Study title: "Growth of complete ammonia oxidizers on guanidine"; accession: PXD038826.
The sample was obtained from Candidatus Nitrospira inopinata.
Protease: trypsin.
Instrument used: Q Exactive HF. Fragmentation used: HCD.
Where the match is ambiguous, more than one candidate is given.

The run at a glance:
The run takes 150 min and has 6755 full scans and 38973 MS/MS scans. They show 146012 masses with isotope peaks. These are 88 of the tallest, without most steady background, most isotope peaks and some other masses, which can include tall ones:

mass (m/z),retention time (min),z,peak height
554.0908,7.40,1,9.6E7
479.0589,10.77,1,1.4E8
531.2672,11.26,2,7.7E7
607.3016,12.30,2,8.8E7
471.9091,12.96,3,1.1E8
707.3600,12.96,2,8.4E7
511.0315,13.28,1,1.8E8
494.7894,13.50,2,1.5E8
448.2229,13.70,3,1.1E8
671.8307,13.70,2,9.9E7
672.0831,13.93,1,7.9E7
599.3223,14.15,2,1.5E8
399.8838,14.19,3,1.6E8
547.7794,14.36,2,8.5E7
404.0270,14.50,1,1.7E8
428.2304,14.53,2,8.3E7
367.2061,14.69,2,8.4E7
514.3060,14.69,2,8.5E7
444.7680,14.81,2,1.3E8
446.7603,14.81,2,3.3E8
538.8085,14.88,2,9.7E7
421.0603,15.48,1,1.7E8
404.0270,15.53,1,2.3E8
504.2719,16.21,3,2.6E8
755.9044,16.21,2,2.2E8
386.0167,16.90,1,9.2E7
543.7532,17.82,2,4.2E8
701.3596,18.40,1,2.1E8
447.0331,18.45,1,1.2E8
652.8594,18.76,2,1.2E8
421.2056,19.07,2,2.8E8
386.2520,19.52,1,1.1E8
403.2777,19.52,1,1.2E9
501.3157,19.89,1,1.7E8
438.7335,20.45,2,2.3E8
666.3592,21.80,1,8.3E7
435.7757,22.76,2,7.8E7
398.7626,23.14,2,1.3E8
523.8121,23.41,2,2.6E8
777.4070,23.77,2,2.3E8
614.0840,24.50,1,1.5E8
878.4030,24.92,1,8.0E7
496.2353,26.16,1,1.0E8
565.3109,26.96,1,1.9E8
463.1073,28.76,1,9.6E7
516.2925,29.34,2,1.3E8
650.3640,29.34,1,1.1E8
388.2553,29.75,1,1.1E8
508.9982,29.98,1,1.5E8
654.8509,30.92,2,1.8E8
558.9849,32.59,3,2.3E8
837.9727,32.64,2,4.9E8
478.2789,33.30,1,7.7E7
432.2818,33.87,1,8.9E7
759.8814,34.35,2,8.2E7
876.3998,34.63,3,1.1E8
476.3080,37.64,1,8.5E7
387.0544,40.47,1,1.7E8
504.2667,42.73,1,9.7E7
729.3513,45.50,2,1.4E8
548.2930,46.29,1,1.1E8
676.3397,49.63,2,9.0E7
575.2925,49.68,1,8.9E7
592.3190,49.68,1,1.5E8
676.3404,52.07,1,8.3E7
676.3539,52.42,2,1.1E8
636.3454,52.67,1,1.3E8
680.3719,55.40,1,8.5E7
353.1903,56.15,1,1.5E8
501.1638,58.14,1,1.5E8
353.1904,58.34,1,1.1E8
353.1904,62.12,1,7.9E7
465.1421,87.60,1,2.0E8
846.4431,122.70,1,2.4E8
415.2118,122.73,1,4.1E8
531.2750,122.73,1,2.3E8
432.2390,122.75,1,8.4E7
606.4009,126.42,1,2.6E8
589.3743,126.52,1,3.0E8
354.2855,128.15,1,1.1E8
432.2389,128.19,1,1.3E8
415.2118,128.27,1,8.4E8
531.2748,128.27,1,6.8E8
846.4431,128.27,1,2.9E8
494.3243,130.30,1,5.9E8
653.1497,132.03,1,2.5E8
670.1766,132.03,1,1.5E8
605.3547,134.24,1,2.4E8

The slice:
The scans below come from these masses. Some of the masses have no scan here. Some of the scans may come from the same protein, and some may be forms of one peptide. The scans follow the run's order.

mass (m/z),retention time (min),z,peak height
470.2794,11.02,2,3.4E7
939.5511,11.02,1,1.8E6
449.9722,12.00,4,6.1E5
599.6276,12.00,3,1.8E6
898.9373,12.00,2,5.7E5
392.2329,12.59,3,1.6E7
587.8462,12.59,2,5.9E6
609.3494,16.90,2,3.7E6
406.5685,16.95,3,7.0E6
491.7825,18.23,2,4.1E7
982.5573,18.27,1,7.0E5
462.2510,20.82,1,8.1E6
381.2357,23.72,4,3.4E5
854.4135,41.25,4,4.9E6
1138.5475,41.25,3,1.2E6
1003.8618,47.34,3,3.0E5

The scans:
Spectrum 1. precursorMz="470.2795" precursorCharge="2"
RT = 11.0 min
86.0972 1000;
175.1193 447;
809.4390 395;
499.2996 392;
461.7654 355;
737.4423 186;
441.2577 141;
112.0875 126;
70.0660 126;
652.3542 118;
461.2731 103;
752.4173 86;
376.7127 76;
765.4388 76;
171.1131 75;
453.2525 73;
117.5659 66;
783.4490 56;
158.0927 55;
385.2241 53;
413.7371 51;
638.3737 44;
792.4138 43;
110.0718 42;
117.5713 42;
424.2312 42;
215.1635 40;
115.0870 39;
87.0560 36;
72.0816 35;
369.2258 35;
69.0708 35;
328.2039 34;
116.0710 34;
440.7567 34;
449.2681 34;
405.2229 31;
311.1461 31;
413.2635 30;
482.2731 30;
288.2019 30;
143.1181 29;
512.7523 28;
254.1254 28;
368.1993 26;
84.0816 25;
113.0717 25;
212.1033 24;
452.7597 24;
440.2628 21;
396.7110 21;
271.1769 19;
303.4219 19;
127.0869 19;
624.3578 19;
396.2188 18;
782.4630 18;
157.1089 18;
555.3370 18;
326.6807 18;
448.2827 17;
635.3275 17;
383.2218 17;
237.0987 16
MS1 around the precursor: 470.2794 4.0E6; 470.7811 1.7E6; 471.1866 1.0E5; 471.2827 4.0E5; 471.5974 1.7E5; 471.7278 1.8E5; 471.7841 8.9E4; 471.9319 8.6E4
Fragment assignments: {"175.12": "y1", "288.20": "y2", "499.30": "y4", "328.20": "y5^2", "385.22": "y6^2", "413.74": "y7^2", "171.11": "b2", "441.26": "b4", "652.35": "b6", "326.68": "b6^2", "765.44": "b7", "383.22": "b7^2", "157.11": "y1-18", "158.09": "y1-17", "271.18": "y2-17", "482.27": "y4-17", "638.37": "y5-17", "752.42": "y6-17", "376.71": "y6-17^2", "809.44": "y7-17", "405.22": "y7-17^2", "424.23": "b4-17", "635.33": "b6-17", "143.12": "a2", "413.26": "a4", "624.36": "a6", "737.44": "a7", "461.27": "parent-18^2", "461.77": "parent-17^2", "212.10": "int PN", "70.07": "imm. P", "86.10": "imm. L/I", "87.06": "imm. N", "112.09": "imm. R-17"}
Sequences that fit:
1. IGNRPNLR: 99%

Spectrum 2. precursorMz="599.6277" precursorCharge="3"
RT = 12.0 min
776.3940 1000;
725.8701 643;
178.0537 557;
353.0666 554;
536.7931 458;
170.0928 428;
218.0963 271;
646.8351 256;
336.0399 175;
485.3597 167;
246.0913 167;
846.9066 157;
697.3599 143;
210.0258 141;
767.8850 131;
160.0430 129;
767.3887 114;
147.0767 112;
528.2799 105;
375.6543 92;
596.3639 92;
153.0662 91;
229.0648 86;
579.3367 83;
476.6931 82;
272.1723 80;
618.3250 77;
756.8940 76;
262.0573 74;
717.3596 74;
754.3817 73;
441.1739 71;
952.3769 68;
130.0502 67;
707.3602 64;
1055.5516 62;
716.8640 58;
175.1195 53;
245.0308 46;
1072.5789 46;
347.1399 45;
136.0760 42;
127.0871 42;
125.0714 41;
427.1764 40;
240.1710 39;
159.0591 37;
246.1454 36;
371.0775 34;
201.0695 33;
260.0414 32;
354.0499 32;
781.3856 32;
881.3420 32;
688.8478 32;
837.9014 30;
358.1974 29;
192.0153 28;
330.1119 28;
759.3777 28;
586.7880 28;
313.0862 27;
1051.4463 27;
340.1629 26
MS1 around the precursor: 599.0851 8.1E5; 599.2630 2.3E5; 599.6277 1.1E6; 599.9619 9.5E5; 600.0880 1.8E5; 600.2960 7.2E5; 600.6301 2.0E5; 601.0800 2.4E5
Fragment assignments: {"175.12": "y1", "272.17": "y2", "596.36": "y5", "1072.58": "y9", "536.79": "y9^2", "618.33": "y10^2", "646.84": "y11^2", "697.36": "y12^2", "725.87": "y13^2", "776.39": "y14^2", "246.09": "b2", "347.14": "b3", "579.34": "y5-17", "1055.55": "y9-17", "528.28": "y9-17^2", "688.85": "y12-17^2", "716.86": "y13-18^2", "717.36": "y13-17^2", "767.39": "y14-18^2", "767.89": "y14-17^2", "229.06": "b2-17", "330.11": "b3-17", "218.10": "a2", "340.16": "int PQN", "136.08": "imm. Y"}
Sequences that fit:
1. NMTGTGYPQNHPARPR: 99%

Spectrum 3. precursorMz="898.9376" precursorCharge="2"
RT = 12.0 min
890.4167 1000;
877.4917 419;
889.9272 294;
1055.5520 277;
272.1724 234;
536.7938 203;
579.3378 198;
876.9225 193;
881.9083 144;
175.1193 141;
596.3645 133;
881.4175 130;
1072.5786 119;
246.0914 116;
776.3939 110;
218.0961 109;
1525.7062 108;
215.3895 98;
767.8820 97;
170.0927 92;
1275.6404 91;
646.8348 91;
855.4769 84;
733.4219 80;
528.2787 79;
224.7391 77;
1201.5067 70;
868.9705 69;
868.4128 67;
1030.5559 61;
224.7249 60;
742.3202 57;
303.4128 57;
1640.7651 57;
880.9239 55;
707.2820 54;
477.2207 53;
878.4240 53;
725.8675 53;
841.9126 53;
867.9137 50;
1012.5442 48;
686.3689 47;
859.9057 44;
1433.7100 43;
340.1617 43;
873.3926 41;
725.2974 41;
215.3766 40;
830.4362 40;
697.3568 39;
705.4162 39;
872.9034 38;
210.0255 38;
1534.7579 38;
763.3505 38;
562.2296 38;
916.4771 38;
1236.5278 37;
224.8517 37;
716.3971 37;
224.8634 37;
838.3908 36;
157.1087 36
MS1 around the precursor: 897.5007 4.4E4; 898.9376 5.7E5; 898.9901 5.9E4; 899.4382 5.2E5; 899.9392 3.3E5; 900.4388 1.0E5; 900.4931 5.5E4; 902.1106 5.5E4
Same neutral mass as scan 2, at another charge and at about the same time. Recurring here: scan 2's y2, y5, y9, y9^2, y11^2, y12^2, y13^2 and y14^2.
Fragment assignments: {"175.12": "y1", "272.17": "y2", "596.36": "y5", "733.42": "y6", "1072.58": "y9", "536.79": "y9^2", "646.83": "y11^2", "697.36": "y12^2", "725.87": "y13^2", "776.39": "y14^2", "841.91": "y15^2", "246.09": "b2", "562.23": "b6", "725.30": "b7", "1201.51": "b11", "1525.71": "b14", "763.35": "b14^2", "157.11": "y1-18", "579.34": "y5-17", "716.40": "y6-17", "830.44": "y7-17", "1055.55": "y9-17", "528.28": "y9-17^2", "1275.64": "y11-17", "1433.71": "y13-17", "1534.76": "y14-17", "767.88": "y14-17^2", "707.28": "b7-18", "218.10": "a2", "889.93": "parent-18^2", "890.42": "parent-17^2", "340.16": "int PQN", "477.22": "int PQNH"}
Sequences that fit:
1. NMTGTGYPQNHPARPR: 99%

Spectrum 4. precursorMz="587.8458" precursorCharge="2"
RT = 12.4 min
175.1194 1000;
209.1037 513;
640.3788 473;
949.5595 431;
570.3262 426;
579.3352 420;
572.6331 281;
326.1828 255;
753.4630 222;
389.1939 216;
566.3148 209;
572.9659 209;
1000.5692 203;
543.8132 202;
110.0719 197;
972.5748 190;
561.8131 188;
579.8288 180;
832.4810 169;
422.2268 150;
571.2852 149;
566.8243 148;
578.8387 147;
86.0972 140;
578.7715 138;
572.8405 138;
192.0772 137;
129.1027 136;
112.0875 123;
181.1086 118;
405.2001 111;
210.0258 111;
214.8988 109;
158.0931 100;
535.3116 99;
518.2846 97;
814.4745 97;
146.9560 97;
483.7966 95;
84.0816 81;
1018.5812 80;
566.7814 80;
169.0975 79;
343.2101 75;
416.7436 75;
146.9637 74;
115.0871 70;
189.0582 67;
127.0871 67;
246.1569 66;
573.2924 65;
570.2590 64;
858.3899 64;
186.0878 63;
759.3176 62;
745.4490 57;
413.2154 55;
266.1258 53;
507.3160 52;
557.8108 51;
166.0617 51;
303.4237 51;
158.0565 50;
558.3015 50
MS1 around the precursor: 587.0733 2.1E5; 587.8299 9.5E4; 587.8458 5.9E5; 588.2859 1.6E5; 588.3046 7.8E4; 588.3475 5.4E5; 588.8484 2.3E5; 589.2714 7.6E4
Fragment assignments: {"175.12": "y1", "246.16": "y2", "343.21": "y3", "640.38": "y6", "753.46": "y7", "483.80": "y9^2", "209.10": "b2", "266.13": "b3", "422.23": "b4", "535.31": "b5", "745.45": "b7", "832.48": "b8", "416.74": "b8^2", "1000.57": "b10", "158.09": "y1-17", "326.18": "y3-17", "413.22": "y4-17", "949.56": "y9-17", "543.81": "y10-17^2", "405.20": "b4-17", "518.28": "b5-17", "814.47": "b8-18", "181.11": "a2", "507.32": "a5", "972.57": "a10", "578.84": "parent-18^2", "579.34": "parent-17^2", "169.10": "int PA", "86.10": "imm. L/I", "110.07": "imm. H", "112.09": "imm. R-17"}
Sequences that fit:
1. AHGRIPLSPAR: 99%

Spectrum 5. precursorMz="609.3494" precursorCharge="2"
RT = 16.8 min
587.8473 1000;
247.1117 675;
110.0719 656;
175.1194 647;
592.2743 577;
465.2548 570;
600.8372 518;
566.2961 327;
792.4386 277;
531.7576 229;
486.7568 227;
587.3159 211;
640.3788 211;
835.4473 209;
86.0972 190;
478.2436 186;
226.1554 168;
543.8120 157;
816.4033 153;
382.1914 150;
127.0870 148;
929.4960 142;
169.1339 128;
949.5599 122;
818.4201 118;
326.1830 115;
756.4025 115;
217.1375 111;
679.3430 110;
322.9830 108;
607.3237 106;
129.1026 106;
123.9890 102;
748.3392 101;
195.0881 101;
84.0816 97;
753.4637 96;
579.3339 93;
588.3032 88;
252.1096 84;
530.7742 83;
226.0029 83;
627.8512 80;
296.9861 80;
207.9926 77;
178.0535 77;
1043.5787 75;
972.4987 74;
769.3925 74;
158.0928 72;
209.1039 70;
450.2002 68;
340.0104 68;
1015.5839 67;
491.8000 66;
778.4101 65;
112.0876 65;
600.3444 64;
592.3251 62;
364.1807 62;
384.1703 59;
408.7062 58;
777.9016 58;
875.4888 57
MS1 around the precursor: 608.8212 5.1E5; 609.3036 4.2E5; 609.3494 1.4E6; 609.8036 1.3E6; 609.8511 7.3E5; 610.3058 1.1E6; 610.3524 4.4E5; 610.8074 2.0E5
Compared with scan 4, this peptide measures about 43.01 Da heavier. Shared peaks include scan 4's y1, y6 and y7. Moved by the same mass: that scan's b2 to 252.11, b8 to 875.49, b10 to 1043.58.
Fragment assignments: {"175.12": "y1", "640.38": "y6", "753.46": "y7", "252.11": "b2", "875.49": "b8", "1043.58": "b10", "158.09": "y1-17", "326.18": "y3-17", "949.56": "y9-17", "543.81": "y10-17^2", "1015.58": "a10", "600.34": "parent-18^2", "600.84": "parent-17^2", "86.10": "imm. L/I", "110.07": "imm. H", "112.09": "imm. R-17"}
Sequences that fit:
1. [Carbamyl]-AHGRIPLSPAR: 75%

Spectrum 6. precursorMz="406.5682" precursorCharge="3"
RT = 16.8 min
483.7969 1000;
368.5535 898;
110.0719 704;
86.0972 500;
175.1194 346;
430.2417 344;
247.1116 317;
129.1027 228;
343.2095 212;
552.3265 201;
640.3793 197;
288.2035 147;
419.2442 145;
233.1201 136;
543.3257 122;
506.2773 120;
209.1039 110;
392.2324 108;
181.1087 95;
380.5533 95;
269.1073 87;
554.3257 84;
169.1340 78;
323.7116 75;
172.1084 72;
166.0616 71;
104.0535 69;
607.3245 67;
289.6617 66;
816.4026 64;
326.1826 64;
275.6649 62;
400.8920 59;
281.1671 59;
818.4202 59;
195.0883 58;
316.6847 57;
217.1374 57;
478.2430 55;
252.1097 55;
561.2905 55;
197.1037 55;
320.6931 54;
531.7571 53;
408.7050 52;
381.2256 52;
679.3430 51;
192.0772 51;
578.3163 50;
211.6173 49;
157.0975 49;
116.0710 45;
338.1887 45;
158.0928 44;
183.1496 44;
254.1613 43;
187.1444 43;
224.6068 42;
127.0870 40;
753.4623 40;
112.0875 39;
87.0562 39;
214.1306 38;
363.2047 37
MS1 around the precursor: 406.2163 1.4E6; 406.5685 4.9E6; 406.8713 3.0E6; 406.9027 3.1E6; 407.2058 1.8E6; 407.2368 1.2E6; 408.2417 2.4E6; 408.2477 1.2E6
Compared with scan 4, this peptide measures about 43.01 Da heavier. The peaks in common include that scan's y1, y3, y6, y7 and y9^2. Shifted by that mass: that scan's b2 to 252.11, b5 to 578.32.
Fragment assignments: {"175.12": "y1", "343.21": "y3", "172.11": "y3^2", "430.24": "y4", "543.33": "y5", "640.38": "y6", "320.69": "y6^2", "753.46": "y7", "483.80": "y9^2", "552.33": "y10^2", "368.55": "y10^3", "252.11": "b2", "233.12": "b4^2", "578.32": "b5", "289.66": "b5^2", "338.19": "b6^2", "158.09": "y1-17", "326.18": "y3-17", "224.61": "b4-17^2", "561.29": "b5-17", "87.06": "a1", "400.89": "parent-17^3", "195.09": "int HG", "214.13": "int GR", "86.10": "imm. L/I", "110.07": "imm. H", "112.09": "imm. R-17"}
Sequences that fit:
1. [Carbamyl]-AHGRIPLSPAR: 90%

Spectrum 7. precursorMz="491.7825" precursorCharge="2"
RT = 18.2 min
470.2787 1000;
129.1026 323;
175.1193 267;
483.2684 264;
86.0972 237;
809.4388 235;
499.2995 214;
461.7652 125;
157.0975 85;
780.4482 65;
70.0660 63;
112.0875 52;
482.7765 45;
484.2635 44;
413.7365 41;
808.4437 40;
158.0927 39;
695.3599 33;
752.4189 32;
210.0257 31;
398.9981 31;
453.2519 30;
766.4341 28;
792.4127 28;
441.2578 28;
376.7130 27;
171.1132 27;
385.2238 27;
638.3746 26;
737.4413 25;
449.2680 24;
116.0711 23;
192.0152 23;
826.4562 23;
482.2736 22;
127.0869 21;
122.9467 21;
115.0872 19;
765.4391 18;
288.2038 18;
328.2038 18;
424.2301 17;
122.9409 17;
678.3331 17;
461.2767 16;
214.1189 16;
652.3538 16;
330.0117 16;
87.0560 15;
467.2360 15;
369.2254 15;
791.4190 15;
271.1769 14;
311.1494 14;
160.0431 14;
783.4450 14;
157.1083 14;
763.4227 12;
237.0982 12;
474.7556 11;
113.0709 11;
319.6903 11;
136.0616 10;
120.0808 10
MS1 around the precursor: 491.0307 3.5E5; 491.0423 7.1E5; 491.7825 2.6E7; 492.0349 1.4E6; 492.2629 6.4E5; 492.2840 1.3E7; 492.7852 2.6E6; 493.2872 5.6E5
Against scan 1, this peptide measures about 43.01 Da heavier. Shared peaks include that scan's y1, y2, y4, y5^2, y6^2 and y7^2. Shifted by that mass: that scan's b2 to 214.12, b4 to 484.26, b6 to 695.36, b7 to 808.44.
Fragment assignments: {"175.12": "y1", "288.20": "y2", "499.30": "y4", "328.20": "y5^2", "385.22": "y6^2", "413.74": "y7^2", "157.10": "b1", "214.12": "b2", "484.26": "b4", "695.36": "b6", "808.44": "b7", "157.11": "y1-18", "158.09": "y1-17", "271.18": "y2-17", "482.27": "y4-17", "638.37": "y5-17", "319.69": "y5-17^2", "752.42": "y6-17", "376.71": "y6-17^2", "809.44": "y7-17", "467.24": "b4-17", "678.33": "b6-17", "791.42": "b7-17", "129.10": "a1", "780.45": "a7", "482.78": "parent-18^2", "483.27": "parent-17^2", "70.07": "imm. P", "86.10": "imm. L/I", "87.06": "imm. N", "112.09": "imm. R-17"}
Sequences that fit:
1. [Carbamyl]-IGNRPNLR: 85%

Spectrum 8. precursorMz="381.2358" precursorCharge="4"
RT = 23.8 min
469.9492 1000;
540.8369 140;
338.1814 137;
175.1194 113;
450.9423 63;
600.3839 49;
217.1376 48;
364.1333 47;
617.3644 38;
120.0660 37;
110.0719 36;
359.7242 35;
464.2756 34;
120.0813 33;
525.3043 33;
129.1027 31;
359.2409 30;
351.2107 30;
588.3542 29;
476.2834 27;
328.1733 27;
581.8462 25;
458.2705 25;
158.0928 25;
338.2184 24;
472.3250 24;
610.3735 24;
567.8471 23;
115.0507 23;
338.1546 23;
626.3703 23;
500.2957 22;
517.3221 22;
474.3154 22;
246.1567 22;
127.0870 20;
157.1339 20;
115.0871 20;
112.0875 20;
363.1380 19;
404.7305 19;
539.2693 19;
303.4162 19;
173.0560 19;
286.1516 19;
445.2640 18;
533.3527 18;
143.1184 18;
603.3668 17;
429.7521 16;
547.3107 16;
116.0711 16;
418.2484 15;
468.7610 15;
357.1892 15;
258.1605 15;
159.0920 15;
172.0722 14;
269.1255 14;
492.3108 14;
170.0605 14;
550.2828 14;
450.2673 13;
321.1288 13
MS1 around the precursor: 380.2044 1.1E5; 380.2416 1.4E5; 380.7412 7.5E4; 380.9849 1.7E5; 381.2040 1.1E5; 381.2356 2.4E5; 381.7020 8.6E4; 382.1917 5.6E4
Fragment assignments: {"175.12": "y1", "246.16": "y2", "359.24": "y3", "472.33": "y4", "600.38": "y5", "492.31": "y8^2", "540.84": "y9^2", "450.94": "y11^3", "469.95": "y12^3", "525.30": "b9^2", "581.85": "b10^2", "158.09": "y1-17", "610.37": "y10-17^2", "143.12": "a2", "172.07": "int GN", "328.17": "int GNR", "112.09": "imm. R-17"}
Sequences that fit:
1. IGNRPNLRQLIAR isolated at M+1: 99%

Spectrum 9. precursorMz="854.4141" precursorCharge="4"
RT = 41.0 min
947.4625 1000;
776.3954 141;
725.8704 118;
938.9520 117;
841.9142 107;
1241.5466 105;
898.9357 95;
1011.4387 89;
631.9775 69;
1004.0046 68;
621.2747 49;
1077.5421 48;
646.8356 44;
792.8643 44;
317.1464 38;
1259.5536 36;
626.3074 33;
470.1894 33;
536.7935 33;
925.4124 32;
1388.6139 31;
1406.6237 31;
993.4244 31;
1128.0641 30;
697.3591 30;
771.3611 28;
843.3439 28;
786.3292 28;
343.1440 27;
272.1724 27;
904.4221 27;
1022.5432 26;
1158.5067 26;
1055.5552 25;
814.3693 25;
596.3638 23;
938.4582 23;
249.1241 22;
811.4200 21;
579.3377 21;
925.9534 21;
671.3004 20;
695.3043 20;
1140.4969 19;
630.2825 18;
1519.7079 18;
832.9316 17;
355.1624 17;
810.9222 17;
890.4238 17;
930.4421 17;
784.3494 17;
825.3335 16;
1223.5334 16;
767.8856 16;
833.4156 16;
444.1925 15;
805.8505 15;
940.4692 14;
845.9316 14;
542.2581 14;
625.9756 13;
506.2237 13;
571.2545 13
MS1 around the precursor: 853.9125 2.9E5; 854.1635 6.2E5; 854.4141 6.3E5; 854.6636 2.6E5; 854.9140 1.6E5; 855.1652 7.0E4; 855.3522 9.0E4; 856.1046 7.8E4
Fragment assignments: {"272.17": "y2", "596.36": "y5", "536.79": "y9^2", "646.84": "y11^2", "697.36": "y12^2", "725.87": "y13^2", "776.40": "y14^2", "841.91": "y15^2", "898.94": "y16^2", "947.46": "y17^2", "631.98": "y17^3", "1004.00": "y18^2", "1077.54": "y19^2", "1128.06": "y20^2", "317.15": "b4", "542.26": "b6", "671.30": "b7", "786.33": "b8", "843.34": "b9", "1011.44": "b11", "1158.51": "b12", "1259.55": "b13", "1406.62": "b14", "1519.71": "b15", "579.34": "y5-17", "1055.56": "y9-17", "767.89": "y14-17^2", "890.42": "y16-17^2", "938.46": "y17-18^2", "938.95": "y17-17^2", "825.33": "b9-18", "993.42": "b11-18", "1140.50": "b12-18", "1241.55": "b13-18", "1388.61": "b14-18", "249.12": "int FT", "343.14": "int PNM", "355.16": "int PQE", "444.19": "int PNMT", "470.19": "int PQED"}
Sequences that fit:
1. ATGSPQEDGPAFTFIPNMTGTGYPQNHPARPR isolated at M+2: 99%

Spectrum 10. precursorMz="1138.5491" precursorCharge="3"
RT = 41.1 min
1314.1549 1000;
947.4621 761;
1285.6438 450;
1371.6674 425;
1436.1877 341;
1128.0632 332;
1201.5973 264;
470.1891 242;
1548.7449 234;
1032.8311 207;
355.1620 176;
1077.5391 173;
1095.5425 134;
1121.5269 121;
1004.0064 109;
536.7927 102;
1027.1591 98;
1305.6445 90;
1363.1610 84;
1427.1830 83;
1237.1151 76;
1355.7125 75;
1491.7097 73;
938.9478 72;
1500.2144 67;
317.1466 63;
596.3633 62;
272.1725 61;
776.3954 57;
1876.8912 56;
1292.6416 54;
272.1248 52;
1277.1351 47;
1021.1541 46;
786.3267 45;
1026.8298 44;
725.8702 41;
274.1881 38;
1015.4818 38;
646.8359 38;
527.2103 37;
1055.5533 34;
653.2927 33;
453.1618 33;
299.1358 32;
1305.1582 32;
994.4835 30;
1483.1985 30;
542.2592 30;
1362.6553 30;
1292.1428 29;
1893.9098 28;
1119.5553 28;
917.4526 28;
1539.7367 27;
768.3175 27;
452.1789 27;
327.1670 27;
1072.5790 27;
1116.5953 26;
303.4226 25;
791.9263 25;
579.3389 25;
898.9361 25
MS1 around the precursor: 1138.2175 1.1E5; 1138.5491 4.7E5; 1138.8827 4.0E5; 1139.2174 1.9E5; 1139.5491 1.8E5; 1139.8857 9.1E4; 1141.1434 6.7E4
Fragment assignments: {"272.17": "y2", "596.36": "y5", "1072.58": "y9", "536.79": "y9^2", "646.84": "y11^2", "725.87": "y13^2", "776.40": "y14^2", "898.94": "y16^2", "1893.91": "y17", "947.46": "y17^2", "1004.01": "y18^2", "1077.54": "y19^2", "1128.06": "y20^2", "1201.60": "y21^2", "1237.12": "y22^2", "1285.64": "y23^2", "1314.15": "y24^2", "1371.67": "y25^2", "1436.19": "y26^2", "1500.21": "y27^2", "1548.74": "y28^2", "317.15": "b4", "542.26": "b6", "786.33": "b8", "579.34": "y5-17", "1055.55": "y9-17", "1876.89": "y17-17", "938.95": "y17-17^2", "1119.56": "y20-17^2", "1277.14": "y23-17^2", "1305.16": "y24-18^2", "1305.64": "y24-17^2", "1362.66": "y25-18^2", "1363.16": "y25-17^2", "1427.18": "y26-18^2", "1491.71": "y27-17^2", "1539.74": "y28-18^2", "299.14": "b4-18", "653.29": "b7-18", "768.32": "b8-18", "355.16": "int PQE", "470.19": "int PQED", "527.21": "int PQEDG"}
Sequences that fit:
1. ATGSPQEDGPAFTFIPNMTGTGYPQNHPARPR isolated at M+1: 99%

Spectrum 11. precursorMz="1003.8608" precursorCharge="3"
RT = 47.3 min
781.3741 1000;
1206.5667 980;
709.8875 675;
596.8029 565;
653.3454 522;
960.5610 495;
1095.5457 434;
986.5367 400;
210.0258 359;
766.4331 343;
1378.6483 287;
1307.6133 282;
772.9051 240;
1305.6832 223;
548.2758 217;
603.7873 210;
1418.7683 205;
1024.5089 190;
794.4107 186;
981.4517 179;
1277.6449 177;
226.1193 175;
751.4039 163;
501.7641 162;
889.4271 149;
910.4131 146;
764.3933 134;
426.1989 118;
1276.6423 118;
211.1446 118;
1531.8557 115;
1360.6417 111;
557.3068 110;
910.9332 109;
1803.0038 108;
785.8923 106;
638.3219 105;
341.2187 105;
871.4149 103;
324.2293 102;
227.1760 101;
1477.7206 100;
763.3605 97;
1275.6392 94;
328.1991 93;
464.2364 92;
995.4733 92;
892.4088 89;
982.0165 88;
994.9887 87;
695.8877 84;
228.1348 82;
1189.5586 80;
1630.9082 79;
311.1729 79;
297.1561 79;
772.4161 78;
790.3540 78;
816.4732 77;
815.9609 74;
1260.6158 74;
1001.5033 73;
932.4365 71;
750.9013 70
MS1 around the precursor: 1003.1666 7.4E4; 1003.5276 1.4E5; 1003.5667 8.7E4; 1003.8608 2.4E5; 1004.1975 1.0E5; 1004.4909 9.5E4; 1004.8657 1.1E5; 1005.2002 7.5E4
Fragment assignments: {"464.24": "y4", "781.37": "y7", "910.41": "y8", "981.45": "y9", "1206.57": "y11", "603.79": "y11^2", "1307.61": "y12", "1378.65": "y13", "1477.72": "y14", "557.31": "b5", "1024.51": "b10", "1095.55": "b11", "548.28": "b11^2", "596.80": "b12^2", "1305.68": "b13", "653.35": "b13^2", "1418.77": "b14", "709.89": "b14^2", "1531.86": "b15", "766.43": "b15^2", "1630.91": "b16", "815.96": "b16^2", "1803.00": "b18", "763.36": "y7-18", "892.41": "y8-18", "1360.64": "y13-18", "211.14": "int PI", "226.12": "int PQ", "227.18": "int IL", "297.16": "int PQA", "324.23": "int PIL", "426.20": "int PQAE"}
Sequences that fit:
1. SLEARPPSADAPILLVATPQAEPGYDTTK isolated at M+1: 99%

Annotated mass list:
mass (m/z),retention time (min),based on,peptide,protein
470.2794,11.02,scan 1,IGNRPNLR,Serine protease (A0A0S4KRT8)
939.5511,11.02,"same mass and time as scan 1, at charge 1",IGNRPNLR,Serine protease (A0A0S4KRT8)
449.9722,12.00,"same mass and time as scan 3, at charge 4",NMTGTGYPQNHPARPR,Serine protease (A0A0S4KRT8)
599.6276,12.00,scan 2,NMTGTGYPQNHPARPR,Serine protease (A0A0S4KRT8)
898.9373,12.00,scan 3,NMTGTGYPQNHPARPR,Serine protease (A0A0S4KRT8)
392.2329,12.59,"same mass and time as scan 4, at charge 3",AHGRIPLSPAR,Serine protease (A0A0S4KRT8)
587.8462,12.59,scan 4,AHGRIPLSPAR,Serine protease (A0A0S4KRT8)
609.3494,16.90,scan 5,[Carbamyl]-AHGRIPLSPAR (uncertain),"Serine protease (A0A0S4KRT8), if the peptide is right"
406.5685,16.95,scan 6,[Carbamyl]-AHGRIPLSPAR,Serine protease (A0A0S4KRT8)
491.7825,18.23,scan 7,[Carbamyl]-IGNRPNLR,Serine protease (A0A0S4KRT8)
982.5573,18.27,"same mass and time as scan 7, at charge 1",[Carbamyl]-IGNRPNLR,Serine protease (A0A0S4KRT8)
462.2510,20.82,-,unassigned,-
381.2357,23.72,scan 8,IGNRPNLRQLIAR isolated at M+1,Serine protease (A0A0S4KRT8)
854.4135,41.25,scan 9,ATGSPQEDGPAFTFIPNMTGTGYPQNHPARPR isolated at M+2,Serine protease (A0A0S4KRT8)
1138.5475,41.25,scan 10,ATGSPQEDGPAFTFIPNMTGTGYPQNHPARPR isolated at M+1,Serine protease (A0A0S4KRT8)
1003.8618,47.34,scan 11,SLEARPPSADAPILLVATPQAEPGYDTTK isolated at M+1,"Putative ABC-type transport system, auxiliary component (A0A0S4KR38)"

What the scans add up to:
- Scans 1, 2, 3, 4, 6, 7, 8, 9 and 10: 5 peptides of Serine protease (NITINOP_1488, A0A0S4KRT8, Candidatus Nitrospira). These scans cover residues 457-467, 474-505 and 509-521 of its 611 residues. Scan 5 may belong here too.